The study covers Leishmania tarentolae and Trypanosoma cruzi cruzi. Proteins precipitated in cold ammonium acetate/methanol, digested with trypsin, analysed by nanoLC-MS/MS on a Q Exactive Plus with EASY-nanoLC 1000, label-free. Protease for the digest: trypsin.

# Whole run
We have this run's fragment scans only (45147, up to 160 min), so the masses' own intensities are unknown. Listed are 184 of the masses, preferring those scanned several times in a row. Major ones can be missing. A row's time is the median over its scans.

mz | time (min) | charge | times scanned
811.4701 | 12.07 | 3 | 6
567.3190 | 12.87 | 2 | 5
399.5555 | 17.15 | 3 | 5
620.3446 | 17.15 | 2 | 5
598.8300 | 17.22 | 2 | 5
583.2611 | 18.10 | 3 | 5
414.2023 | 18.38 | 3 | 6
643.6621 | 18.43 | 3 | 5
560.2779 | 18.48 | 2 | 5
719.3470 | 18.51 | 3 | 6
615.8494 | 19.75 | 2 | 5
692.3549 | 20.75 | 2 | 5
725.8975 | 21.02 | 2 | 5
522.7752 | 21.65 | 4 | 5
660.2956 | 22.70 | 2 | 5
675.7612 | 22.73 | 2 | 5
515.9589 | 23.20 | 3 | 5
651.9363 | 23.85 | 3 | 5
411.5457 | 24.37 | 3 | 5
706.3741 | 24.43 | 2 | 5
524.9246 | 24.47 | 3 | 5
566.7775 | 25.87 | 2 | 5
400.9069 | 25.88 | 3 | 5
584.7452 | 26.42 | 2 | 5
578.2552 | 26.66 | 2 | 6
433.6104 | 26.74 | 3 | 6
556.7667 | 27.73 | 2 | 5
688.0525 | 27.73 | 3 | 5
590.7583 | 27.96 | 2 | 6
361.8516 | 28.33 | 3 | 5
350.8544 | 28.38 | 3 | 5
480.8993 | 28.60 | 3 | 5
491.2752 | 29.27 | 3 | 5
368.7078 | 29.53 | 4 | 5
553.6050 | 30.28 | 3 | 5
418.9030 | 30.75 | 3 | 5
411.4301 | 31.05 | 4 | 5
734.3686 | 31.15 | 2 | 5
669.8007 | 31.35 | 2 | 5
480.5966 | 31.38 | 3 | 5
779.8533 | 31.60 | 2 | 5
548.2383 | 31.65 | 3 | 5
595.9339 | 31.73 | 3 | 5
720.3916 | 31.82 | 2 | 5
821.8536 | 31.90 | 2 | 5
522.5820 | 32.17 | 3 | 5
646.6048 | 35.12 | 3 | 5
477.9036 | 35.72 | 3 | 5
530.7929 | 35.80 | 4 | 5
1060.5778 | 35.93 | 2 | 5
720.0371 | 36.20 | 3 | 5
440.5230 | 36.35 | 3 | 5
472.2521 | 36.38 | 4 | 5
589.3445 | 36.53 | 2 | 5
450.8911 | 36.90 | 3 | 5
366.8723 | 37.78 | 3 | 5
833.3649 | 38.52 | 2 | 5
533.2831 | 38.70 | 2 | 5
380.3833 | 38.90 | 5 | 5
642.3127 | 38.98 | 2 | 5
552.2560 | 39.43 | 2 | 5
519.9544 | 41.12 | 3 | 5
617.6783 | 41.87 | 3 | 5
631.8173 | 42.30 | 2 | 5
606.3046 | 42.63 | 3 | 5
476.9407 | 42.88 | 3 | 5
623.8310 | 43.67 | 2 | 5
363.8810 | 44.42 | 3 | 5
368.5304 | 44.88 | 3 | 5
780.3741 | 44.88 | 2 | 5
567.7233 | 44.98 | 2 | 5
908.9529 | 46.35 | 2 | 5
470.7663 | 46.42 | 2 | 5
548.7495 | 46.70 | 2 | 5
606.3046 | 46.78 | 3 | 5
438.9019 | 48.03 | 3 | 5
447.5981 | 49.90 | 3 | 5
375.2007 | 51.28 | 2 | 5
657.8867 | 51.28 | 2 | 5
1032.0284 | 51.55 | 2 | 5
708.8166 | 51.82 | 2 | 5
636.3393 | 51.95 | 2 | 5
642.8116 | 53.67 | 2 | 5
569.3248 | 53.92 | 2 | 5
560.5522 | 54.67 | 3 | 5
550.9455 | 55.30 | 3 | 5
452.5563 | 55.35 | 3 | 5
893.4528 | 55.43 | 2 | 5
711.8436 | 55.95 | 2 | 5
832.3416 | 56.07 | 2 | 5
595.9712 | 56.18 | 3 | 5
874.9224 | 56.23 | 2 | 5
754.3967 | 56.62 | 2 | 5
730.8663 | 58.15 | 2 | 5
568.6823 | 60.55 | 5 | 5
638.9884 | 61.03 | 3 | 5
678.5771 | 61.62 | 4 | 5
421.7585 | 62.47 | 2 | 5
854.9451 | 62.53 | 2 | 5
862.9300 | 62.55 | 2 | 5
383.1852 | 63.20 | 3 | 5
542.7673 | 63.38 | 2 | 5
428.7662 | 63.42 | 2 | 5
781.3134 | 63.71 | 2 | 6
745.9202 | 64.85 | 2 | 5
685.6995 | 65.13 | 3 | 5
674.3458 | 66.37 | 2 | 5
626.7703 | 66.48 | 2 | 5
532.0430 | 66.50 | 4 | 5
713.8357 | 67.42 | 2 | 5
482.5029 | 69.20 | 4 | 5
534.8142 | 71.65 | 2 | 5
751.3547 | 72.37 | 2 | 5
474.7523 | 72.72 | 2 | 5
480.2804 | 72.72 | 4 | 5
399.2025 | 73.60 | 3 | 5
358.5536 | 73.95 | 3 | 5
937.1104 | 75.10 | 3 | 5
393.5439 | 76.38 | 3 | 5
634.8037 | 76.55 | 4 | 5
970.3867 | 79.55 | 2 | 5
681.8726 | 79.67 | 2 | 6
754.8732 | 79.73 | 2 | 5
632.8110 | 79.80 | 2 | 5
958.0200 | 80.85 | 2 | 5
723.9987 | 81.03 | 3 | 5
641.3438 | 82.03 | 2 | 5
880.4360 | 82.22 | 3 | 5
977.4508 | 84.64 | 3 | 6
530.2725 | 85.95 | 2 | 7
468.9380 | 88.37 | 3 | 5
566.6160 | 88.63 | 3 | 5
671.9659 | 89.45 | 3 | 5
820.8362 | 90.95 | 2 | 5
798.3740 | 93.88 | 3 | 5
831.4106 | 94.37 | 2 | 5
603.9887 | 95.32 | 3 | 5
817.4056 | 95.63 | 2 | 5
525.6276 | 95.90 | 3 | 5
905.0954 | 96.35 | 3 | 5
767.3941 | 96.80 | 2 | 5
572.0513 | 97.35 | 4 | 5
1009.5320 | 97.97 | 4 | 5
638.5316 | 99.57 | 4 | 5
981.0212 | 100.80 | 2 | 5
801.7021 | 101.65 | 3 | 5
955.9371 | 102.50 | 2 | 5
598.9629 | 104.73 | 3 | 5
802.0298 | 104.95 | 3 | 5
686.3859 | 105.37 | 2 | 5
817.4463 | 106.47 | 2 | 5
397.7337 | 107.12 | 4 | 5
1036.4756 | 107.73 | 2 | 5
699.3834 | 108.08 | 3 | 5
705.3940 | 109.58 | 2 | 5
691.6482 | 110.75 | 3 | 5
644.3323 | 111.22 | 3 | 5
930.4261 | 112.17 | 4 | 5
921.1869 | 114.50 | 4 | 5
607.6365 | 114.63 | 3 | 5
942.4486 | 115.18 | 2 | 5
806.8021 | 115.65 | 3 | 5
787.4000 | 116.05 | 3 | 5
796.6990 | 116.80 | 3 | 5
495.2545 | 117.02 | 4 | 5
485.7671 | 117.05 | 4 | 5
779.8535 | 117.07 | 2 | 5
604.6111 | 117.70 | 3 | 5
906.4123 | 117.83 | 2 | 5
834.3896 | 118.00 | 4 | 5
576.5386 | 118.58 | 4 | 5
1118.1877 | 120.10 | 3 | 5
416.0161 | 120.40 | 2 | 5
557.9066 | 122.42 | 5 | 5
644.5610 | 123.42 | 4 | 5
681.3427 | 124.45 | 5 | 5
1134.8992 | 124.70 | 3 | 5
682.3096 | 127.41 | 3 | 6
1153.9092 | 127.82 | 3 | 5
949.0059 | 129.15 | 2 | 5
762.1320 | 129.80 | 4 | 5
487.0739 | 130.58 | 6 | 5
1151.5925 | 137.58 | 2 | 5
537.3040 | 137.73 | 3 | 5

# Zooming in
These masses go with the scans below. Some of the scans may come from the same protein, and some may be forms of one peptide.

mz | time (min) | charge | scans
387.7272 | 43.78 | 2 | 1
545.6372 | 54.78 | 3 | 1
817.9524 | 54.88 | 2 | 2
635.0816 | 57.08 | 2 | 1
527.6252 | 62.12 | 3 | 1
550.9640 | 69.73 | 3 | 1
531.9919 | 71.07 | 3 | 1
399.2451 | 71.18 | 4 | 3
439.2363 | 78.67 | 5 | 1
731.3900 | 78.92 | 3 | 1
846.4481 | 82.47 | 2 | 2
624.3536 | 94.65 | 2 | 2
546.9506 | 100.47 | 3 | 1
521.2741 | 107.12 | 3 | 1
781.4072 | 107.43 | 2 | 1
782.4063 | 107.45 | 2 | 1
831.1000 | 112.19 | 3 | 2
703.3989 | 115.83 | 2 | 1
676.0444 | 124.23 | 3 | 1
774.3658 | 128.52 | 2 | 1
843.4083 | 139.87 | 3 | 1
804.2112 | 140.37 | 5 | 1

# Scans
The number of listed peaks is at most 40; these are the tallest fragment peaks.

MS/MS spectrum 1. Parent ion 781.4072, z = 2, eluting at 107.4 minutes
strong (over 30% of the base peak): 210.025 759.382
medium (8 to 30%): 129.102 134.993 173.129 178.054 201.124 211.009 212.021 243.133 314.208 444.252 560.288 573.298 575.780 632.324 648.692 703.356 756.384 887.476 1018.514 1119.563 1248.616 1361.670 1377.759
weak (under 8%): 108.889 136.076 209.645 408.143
Possible identities:
#1 SLLETMKWEATPR - 99%
Protein: Cytochrome c oxidase subunit V, putative (LtaPh_2617200, A0A640KIZ0, Leishmania tarentolae)
What each peak is: 173.129: a2, 201.124: b2, 243.133: LE internal, 314.208: b3, 444.252: y4, 560.288: y9++, 573.298: y5, 759.382: y6, 887.476: y7, 1018.514: y8, 1119.563: y9, 1248.616: y10, 1361.670: y11

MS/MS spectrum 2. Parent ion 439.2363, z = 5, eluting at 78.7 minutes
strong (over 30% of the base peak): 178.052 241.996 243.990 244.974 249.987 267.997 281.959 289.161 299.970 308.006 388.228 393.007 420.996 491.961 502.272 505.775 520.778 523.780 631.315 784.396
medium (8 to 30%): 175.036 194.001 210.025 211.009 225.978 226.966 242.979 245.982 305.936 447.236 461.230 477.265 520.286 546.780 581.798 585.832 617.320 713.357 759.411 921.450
Possible identities:
#1 TADNRVIDHIQAVKENVGGR - 90%
Protein: 30S ribosomal protein S8 (C3747_2g599, A0A2V2XTC2, Trypanosoma cruzi)
What each peak is: 289.161: y3, 388.228: y4, 502.272: y5, 520.286: y10-H2O++, 520.778: y10-NH3++, 585.832: y11++, 631.315: y6, 759.411: y7

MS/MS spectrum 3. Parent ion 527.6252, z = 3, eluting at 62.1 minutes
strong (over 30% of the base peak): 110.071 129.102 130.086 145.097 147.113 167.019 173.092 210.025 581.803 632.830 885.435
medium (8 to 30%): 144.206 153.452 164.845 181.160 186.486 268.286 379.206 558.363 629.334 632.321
Possible identities:
#1 TADNRVIDHIQAVK as its M+1 isotope - 90%
Protein: 30S ribosomal protein S8 (C3747_2g599, A0A2V2XTC2, Trypanosoma cruzi)
What each peak is: 110.071: Imm-H, 129.102: y1-H2O, 130.086: y1-NH3, 145.097: a2, 147.113: y1, 173.092: b2, 379.206: HIQ internal, 558.363: y5, 632.321: b11++, 885.435: b8

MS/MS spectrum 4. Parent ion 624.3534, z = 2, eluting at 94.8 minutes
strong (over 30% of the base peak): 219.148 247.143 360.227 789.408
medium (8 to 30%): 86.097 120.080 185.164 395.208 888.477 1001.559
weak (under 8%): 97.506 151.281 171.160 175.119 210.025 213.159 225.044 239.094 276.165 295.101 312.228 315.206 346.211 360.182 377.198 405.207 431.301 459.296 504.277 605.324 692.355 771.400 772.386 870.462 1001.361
Possible identities:
#1 FVIVPSTVETR - 99%
Protein: 30S ribosomal protein S8 (C3747_2g599, A0A2V2XTC2, Trypanosoma cruzi)
What each peak is: 86.097: Imm-L/I, 120.080: Imm-F, 175.119: y1, 185.164: VI-CO internal, 213.159: VI internal, 219.148: a2, 247.143: b2, 276.165: y2, 312.228: VIV internal, 360.227: b3, 395.208: y7++, 405.207: y3, 431.301: a4, 459.296: b4, 504.277: y4, 605.324: y5, 692.355: y6, 771.400: y7-H2O, 772.386: y7-NH3, 789.408: y7, 870.462: y8-H2O, 888.477: y8, 1001.559: y9

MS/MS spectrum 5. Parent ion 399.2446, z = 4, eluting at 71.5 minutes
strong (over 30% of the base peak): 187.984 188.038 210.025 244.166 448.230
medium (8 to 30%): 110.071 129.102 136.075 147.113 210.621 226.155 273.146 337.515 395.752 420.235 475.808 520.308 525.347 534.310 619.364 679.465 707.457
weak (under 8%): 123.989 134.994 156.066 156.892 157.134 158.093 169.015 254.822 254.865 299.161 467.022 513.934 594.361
Possible identities:
#1 YRGAPVARPVVALPK - 99%
Protein: Uncharacterized protein (C4B63_8g473, A0A2V2VUB7, Trypanosoma cruzi)
What each peak is: 129.102: y1-H2O, 136.075: Imm-Y, 147.113: y1, 226.155: y2-H2O, 244.166: y2, 273.146: b5++, 420.235: a4, 448.230: b4, 475.808: y9++, 525.347: y10++, 534.310: b10++, 619.364: b12++

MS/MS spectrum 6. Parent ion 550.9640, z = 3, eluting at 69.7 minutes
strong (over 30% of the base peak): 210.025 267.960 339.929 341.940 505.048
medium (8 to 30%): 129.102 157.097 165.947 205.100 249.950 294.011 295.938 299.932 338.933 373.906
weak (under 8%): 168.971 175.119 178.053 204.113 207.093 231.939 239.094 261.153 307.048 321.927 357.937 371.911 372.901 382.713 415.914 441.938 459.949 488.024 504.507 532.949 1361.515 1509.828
Possible identities: not identified

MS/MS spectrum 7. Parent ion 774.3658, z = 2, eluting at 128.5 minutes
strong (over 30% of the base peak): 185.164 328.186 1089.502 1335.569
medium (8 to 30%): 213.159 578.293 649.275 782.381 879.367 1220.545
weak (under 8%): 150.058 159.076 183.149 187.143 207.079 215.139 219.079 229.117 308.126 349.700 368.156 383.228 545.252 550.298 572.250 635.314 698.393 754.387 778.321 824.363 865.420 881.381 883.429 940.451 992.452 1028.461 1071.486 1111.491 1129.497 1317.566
Possible identities: unknown

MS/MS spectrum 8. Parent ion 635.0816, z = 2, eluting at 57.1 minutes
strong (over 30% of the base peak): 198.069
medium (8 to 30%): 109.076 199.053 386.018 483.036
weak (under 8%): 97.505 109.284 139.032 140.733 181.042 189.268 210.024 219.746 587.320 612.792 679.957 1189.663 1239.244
Possible identities: no confident match

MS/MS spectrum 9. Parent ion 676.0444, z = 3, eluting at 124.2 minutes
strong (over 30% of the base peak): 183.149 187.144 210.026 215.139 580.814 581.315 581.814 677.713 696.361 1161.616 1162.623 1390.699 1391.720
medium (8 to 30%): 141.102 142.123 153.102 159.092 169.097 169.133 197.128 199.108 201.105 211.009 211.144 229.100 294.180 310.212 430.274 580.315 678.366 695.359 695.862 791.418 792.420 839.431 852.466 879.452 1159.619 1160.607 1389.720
Possible identities: none found

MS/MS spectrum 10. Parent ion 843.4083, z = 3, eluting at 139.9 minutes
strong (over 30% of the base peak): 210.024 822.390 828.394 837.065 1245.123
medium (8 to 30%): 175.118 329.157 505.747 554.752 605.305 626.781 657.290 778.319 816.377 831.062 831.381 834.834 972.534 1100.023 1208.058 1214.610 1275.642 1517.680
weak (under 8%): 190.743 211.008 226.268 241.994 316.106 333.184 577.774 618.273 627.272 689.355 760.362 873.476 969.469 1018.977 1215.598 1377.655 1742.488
Possible identities: unidentified

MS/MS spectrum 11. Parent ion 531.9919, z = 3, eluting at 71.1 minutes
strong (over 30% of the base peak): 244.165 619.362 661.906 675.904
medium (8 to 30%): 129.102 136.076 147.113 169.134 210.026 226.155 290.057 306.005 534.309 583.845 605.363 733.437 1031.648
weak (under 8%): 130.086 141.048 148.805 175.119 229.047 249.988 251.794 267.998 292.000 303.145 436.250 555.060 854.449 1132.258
Same neutral mass as scan 5, in a different charge state and at about the same time. Recurring here: scan 5's b10++, b12++, y1 and y2.
Possible identities:
#1 YRGAPVARPVVALPK - 90%
Protein: Uncharacterized protein (C4B63_8g473, A0A2V2VUB7, Trypanosoma cruzi)
What each peak is: 129.102: y1-H2O, 130.086: y1-NH3, 136.076: Imm-Y, 147.113: y1, 226.155: y2-H2O, 244.165: y2, 303.145: b2-NH3, 436.250: b8++, 534.309: b10++, 583.845: b11++, 619.362: b12++, 675.904: b13++

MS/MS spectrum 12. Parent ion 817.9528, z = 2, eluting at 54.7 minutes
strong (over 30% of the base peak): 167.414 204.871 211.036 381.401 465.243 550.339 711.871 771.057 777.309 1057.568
Possible identities:
#1 VIDHIQAVKENVGGR - 60%
Protein: 30S ribosomal protein S8 (C3747_2g599, A0A2V2XTC2, Trypanosoma cruzi), if the peptide is right
What each peak is: 465.243: b4, 711.871: y13++, 1057.568: y10

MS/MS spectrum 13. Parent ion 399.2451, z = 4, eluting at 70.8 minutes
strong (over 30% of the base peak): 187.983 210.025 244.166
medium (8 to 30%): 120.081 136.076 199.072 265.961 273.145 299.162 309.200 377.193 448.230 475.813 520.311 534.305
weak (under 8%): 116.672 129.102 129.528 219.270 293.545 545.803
The same precursor as scan 5. The peaks in common include scan 5's b4, b5++, b10++, y2 and y9++.
Possible identities:
#1 YRGAPVARPVVALPK - 90%
Protein: Uncharacterized protein (C4B63_8g473, A0A2V2VUB7, Trypanosoma cruzi)
What each peak is: 129.102: y1-H2O, 136.076: Imm-Y, 244.166: y2, 273.145: b5++, 377.193: b3, 448.230: b4, 475.813: y9++, 534.305: b10++

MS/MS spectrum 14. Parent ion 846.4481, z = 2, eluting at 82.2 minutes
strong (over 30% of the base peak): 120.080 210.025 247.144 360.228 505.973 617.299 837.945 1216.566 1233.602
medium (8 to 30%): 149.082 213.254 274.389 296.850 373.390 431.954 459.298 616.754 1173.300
Against scan 4, the neutral mass is about 444.19 Da heavier. Shared peaks include that scan's b2, b3 and b4. Shifted by that mass, divided by the ion's charge: that scan's y7 to 1233.602 (y11 here), y7++ to 617.299 (y11++ here).
Possible identities:
#1 FVIVPSTVETRGC(+57.02)AR - 60%
Protein: 30S ribosomal protein S8 (C3747_2g599, A0A2V2XTC2, Trypanosoma cruzi), if the peptide is right
What each peak is: 120.080: Imm-F, 247.144: b2, 360.228: b3, 459.298: b4, 617.299: y11++, 1216.566: y11-NH3, 1233.602: y11

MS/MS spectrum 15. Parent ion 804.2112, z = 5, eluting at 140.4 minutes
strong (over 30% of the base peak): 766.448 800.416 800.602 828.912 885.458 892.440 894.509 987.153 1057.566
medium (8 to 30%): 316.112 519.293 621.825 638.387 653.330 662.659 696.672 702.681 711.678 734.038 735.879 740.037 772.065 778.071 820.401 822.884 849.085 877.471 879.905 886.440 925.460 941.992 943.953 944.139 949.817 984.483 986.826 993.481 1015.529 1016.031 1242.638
Possible identities: no confident match

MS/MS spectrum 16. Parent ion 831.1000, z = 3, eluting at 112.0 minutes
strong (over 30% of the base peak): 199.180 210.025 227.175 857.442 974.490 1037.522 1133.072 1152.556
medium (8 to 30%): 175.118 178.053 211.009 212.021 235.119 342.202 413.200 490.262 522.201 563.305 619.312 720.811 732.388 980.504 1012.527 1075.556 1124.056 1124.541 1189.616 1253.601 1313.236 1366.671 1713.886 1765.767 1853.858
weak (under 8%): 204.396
Possible identities: unknown

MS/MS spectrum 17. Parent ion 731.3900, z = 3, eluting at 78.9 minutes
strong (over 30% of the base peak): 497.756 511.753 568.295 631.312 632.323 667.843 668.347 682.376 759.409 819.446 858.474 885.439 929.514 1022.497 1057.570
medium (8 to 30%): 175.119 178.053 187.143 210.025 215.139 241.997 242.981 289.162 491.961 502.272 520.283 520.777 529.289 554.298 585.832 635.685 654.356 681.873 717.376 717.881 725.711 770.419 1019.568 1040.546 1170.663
Same neutral mass as scan 2, in a different charge state and at about the same time. The peaks in common include that scan's y3, y5, y6, y7 and y11++.
Possible identities:
#1 TADNRVIDHIQAVKENVGGR - 99%
Protein: 30S ribosomal protein S8 (C3747_2g599, A0A2V2XTC2, Trypanosoma cruzi)
What each peak is: 175.119: y1, 289.162: y3, 502.272: y5, 511.753: b9++, 520.283: y10-H2O++, 520.777: y10-NH3++, 529.289: y10++, 568.295: b10++, 585.832: y11++, 631.312: y6, 632.323: b11++, 635.685: y17+++, 654.356: y12++, 667.843: b12++, 668.347: b12++ iso1, 717.376: b13++, 717.881: b13++ iso1, 725.711: precursor-NH3+++, 759.409: y7, 770.419: b7, 858.474: y8, 885.439: b8, 929.514: y9, 1022.497: b9, 1040.546: y10-NH3, 1057.570: y10, 1170.663: y11

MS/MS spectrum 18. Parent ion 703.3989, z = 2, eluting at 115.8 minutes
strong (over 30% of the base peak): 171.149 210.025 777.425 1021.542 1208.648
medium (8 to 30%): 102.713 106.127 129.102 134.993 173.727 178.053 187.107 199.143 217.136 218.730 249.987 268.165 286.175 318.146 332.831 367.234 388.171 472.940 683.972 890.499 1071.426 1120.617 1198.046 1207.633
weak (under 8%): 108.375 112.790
Possible identities:
#1 VVSVMLPAVYTAR - 90%
Protein: Putative mitochondrial RNA-binding protein 2 (C3747_75g10, A0A2V2WM89, Trypanosoma cruzi)
What each peak is: 171.149: a2, 187.107: VS internal, 199.143: b2, 268.165: b3-H2O, 286.175: b3, 318.146: SVM internal, 367.234: b4-H2O, 777.425: y7, 890.499: y8, 1021.542: y9, 1120.617: y10, 1207.633: y11

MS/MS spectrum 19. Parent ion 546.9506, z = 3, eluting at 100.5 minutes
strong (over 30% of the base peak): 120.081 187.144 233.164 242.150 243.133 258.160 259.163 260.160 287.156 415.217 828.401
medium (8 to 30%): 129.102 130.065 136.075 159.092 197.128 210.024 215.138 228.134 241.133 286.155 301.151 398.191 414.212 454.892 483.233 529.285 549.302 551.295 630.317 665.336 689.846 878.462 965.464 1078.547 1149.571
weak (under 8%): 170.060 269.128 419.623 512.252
Possible identities:
#1 FLTQALHYNTGFAR - 99%
Protein: Putative mitochondrial RNA-binding protein 2 (C3747_75g10, A0A2V2WM89, Trypanosoma cruzi)
What each peak is: 120.081: Imm-F, 136.075: Imm-Y, 233.164: a2, 301.151: TQA internal, 414.212: LHY internal, 483.233: y8++, 551.295: y5, 630.317: y11-H2O++, 665.336: y6, 689.846: y12++, 828.401: y7, 965.464: y8, 1078.547: y9, 1149.571: y10

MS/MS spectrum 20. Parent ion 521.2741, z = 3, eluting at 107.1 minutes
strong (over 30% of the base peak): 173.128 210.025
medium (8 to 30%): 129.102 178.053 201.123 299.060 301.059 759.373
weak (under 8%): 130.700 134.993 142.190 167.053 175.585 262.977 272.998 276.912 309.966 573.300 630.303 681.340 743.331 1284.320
Same neutral mass as scan 1, at another charge and at about the same time. Recurring here: that scan's b2, y5 and y6.
Possible identities:
#1 SLLETMKWEATPR - 90%
Protein: Cytochrome c oxidase subunit V, putative (LtaPh_2617200, A0A640KIZ0, Leishmania tarentolae)
What each peak is: 173.128: a2, 201.123: b2, 573.300: y5, 681.340: y11++, 759.373: y6

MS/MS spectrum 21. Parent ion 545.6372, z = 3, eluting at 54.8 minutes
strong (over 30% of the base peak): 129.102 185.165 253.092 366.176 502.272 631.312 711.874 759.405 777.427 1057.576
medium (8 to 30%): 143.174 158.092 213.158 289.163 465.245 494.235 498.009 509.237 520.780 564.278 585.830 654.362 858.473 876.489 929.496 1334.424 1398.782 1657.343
Against scan 2, this peptide measures about 557.26 Da lighter. Shared peaks include that scan's y3, y5, y6, y7 and y11++.
Possible identities:
#1 VIDHIQAVKENVGGR - 99%
Protein: 30S ribosomal protein S8 (C3747_2g599, A0A2V2XTC2, Trypanosoma cruzi)
What each peak is: 158.092: y1-NH3, 185.165: a2, 213.158: b2, 253.092: DH internal, 289.163: y3, 366.176: IDH internal, 465.245: b4, 494.235: DHIQ internal, 502.272: y5, 520.780: y10-NH3++, 585.830: y11++, 631.312: y6, 654.362: y12++, 711.874: y13++, 759.405: y7, 777.427: b7, 858.473: y8, 876.489: b8, 1057.576: y10

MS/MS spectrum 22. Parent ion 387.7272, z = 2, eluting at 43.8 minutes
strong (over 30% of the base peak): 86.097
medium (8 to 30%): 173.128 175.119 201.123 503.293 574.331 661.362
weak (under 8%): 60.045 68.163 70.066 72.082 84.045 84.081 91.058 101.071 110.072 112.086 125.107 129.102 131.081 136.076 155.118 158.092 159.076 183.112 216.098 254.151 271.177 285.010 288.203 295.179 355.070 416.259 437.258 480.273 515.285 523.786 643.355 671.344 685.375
Possible identities:
#1 LSASQLR - 95%
Protein: Putative mitochondrial RNA-binding protein 2 (C3747_75g10, A0A2V2WM89, Trypanosoma cruzi)
What each peak is: 60.045: Imm-S, 84.045: Imm-Q-NH3, 86.097: Imm-L/I, 101.071: Imm-Q, 112.086: Imm-R-NH3, 131.081: SA-CO internal, 158.092: y1-NH3, 159.076: SA internal, 173.128: a2, 175.119: y1, 183.112: b2-H2O, 201.123: b2, 216.098: SQ internal, 254.151: b3-H2O, 271.177: y2-NH3, 288.203: y2, 416.259: y3, 503.293: y4, 574.331: y5, 643.355: y6-H2O, 661.362: y6

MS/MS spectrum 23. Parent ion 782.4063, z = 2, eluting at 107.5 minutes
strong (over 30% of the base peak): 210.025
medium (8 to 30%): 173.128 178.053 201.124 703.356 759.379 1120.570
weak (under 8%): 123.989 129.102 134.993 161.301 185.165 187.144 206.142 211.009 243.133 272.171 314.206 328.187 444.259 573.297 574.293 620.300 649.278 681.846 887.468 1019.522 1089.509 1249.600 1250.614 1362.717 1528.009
Possible identities:
#1 SLLETMKWEATPR as its M+2 isotope - 99%
Protein: Cytochrome c oxidase subunit V, putative (LtaPh_2617200, A0A640KIZ0, Leishmania tarentolae)
What each peak is: 173.128: a2, 201.124: b2, 272.171: y2, 314.206: b3, 444.259: y4, 573.297: y5, 759.379: y6, 887.468: y7

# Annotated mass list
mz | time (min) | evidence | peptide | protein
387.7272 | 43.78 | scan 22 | LSASQLR | Putative mitochondrial RNA-binding protein 2 (A0A2V2WM89)
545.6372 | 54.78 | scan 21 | VIDHIQAVKENVGGR | 30S ribosomal protein S8 (A0A2V2XTC2)
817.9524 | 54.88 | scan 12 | VIDHIQAVKENVGGR (uncertain) | 30S ribosomal protein S8 (A0A2V2XTC2), if the peptide is right
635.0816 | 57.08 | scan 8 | unknown | -
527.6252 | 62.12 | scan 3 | TADNRVIDHIQAVK as its M+1 isotope | 30S ribosomal protein S8 (A0A2V2XTC2)
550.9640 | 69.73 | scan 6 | unknown | -
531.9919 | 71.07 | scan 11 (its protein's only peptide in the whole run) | YRGAPVARPVVALPK | Uncharacterized protein (A0A2V2VUB7) (rests on one peptide)
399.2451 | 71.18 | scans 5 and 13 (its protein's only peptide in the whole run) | YRGAPVARPVVALPK | Uncharacterized protein (A0A2V2VUB7) (rests on one peptide)
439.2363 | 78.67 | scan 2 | TADNRVIDHIQAVKENVGGR | 30S ribosomal protein S8 (A0A2V2XTC2)
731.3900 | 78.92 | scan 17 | TADNRVIDHIQAVKENVGGR | 30S ribosomal protein S8 (A0A2V2XTC2)
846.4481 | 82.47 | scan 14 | FVIVPSTVETRGC(+57.02)AR (uncertain) | 30S ribosomal protein S8 (A0A2V2XTC2), if the peptide is right
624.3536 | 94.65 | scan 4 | FVIVPSTVETR | 30S ribosomal protein S8 (A0A2V2XTC2)
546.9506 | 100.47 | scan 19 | FLTQALHYNTGFAR | Putative mitochondrial RNA-binding protein 2 (A0A2V2WM89)
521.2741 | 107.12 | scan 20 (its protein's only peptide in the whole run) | SLLETMKWEATPR | Cytochrome c oxidase subunit V, putative (A0A640KIZ0) (rests on one peptide)
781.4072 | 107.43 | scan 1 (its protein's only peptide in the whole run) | SLLETMKWEATPR | Cytochrome c oxidase subunit V, putative (A0A640KIZ0) (rests on one peptide)
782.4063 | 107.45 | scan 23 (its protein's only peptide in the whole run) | SLLETMKWEATPR as its M+2 isotope | Cytochrome c oxidase subunit V, putative (A0A640KIZ0) (rests on one peptide)
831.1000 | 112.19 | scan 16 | unknown | -
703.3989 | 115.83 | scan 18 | VVSVMLPAVYTAR | Putative mitochondrial RNA-binding protein 2 (A0A2V2WM89)
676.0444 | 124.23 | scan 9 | unknown | -
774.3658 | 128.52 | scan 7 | unknown | -
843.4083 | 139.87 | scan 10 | unknown | -
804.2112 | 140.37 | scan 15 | unknown | -

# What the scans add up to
- Scans 2, 3, 4, 17 and 21: 4 peptides of 30S ribosomal protein S8 (C3747_2g599, A0A2V2XTC2, Trypanosoma cruzi). These scans cover residues 172-182 and 260-279 of its 285 residues. Scans 12 and 14 may belong here too.
- Scans 18, 19 and 22: 3 peptides of Putative mitochondrial RNA-binding protein 2 (C3747_75g10, A0A2V2WM89, Trypanosoma cruzi). These scans cover residues 60-66, 122-134 and 210-223 of its 226 residues.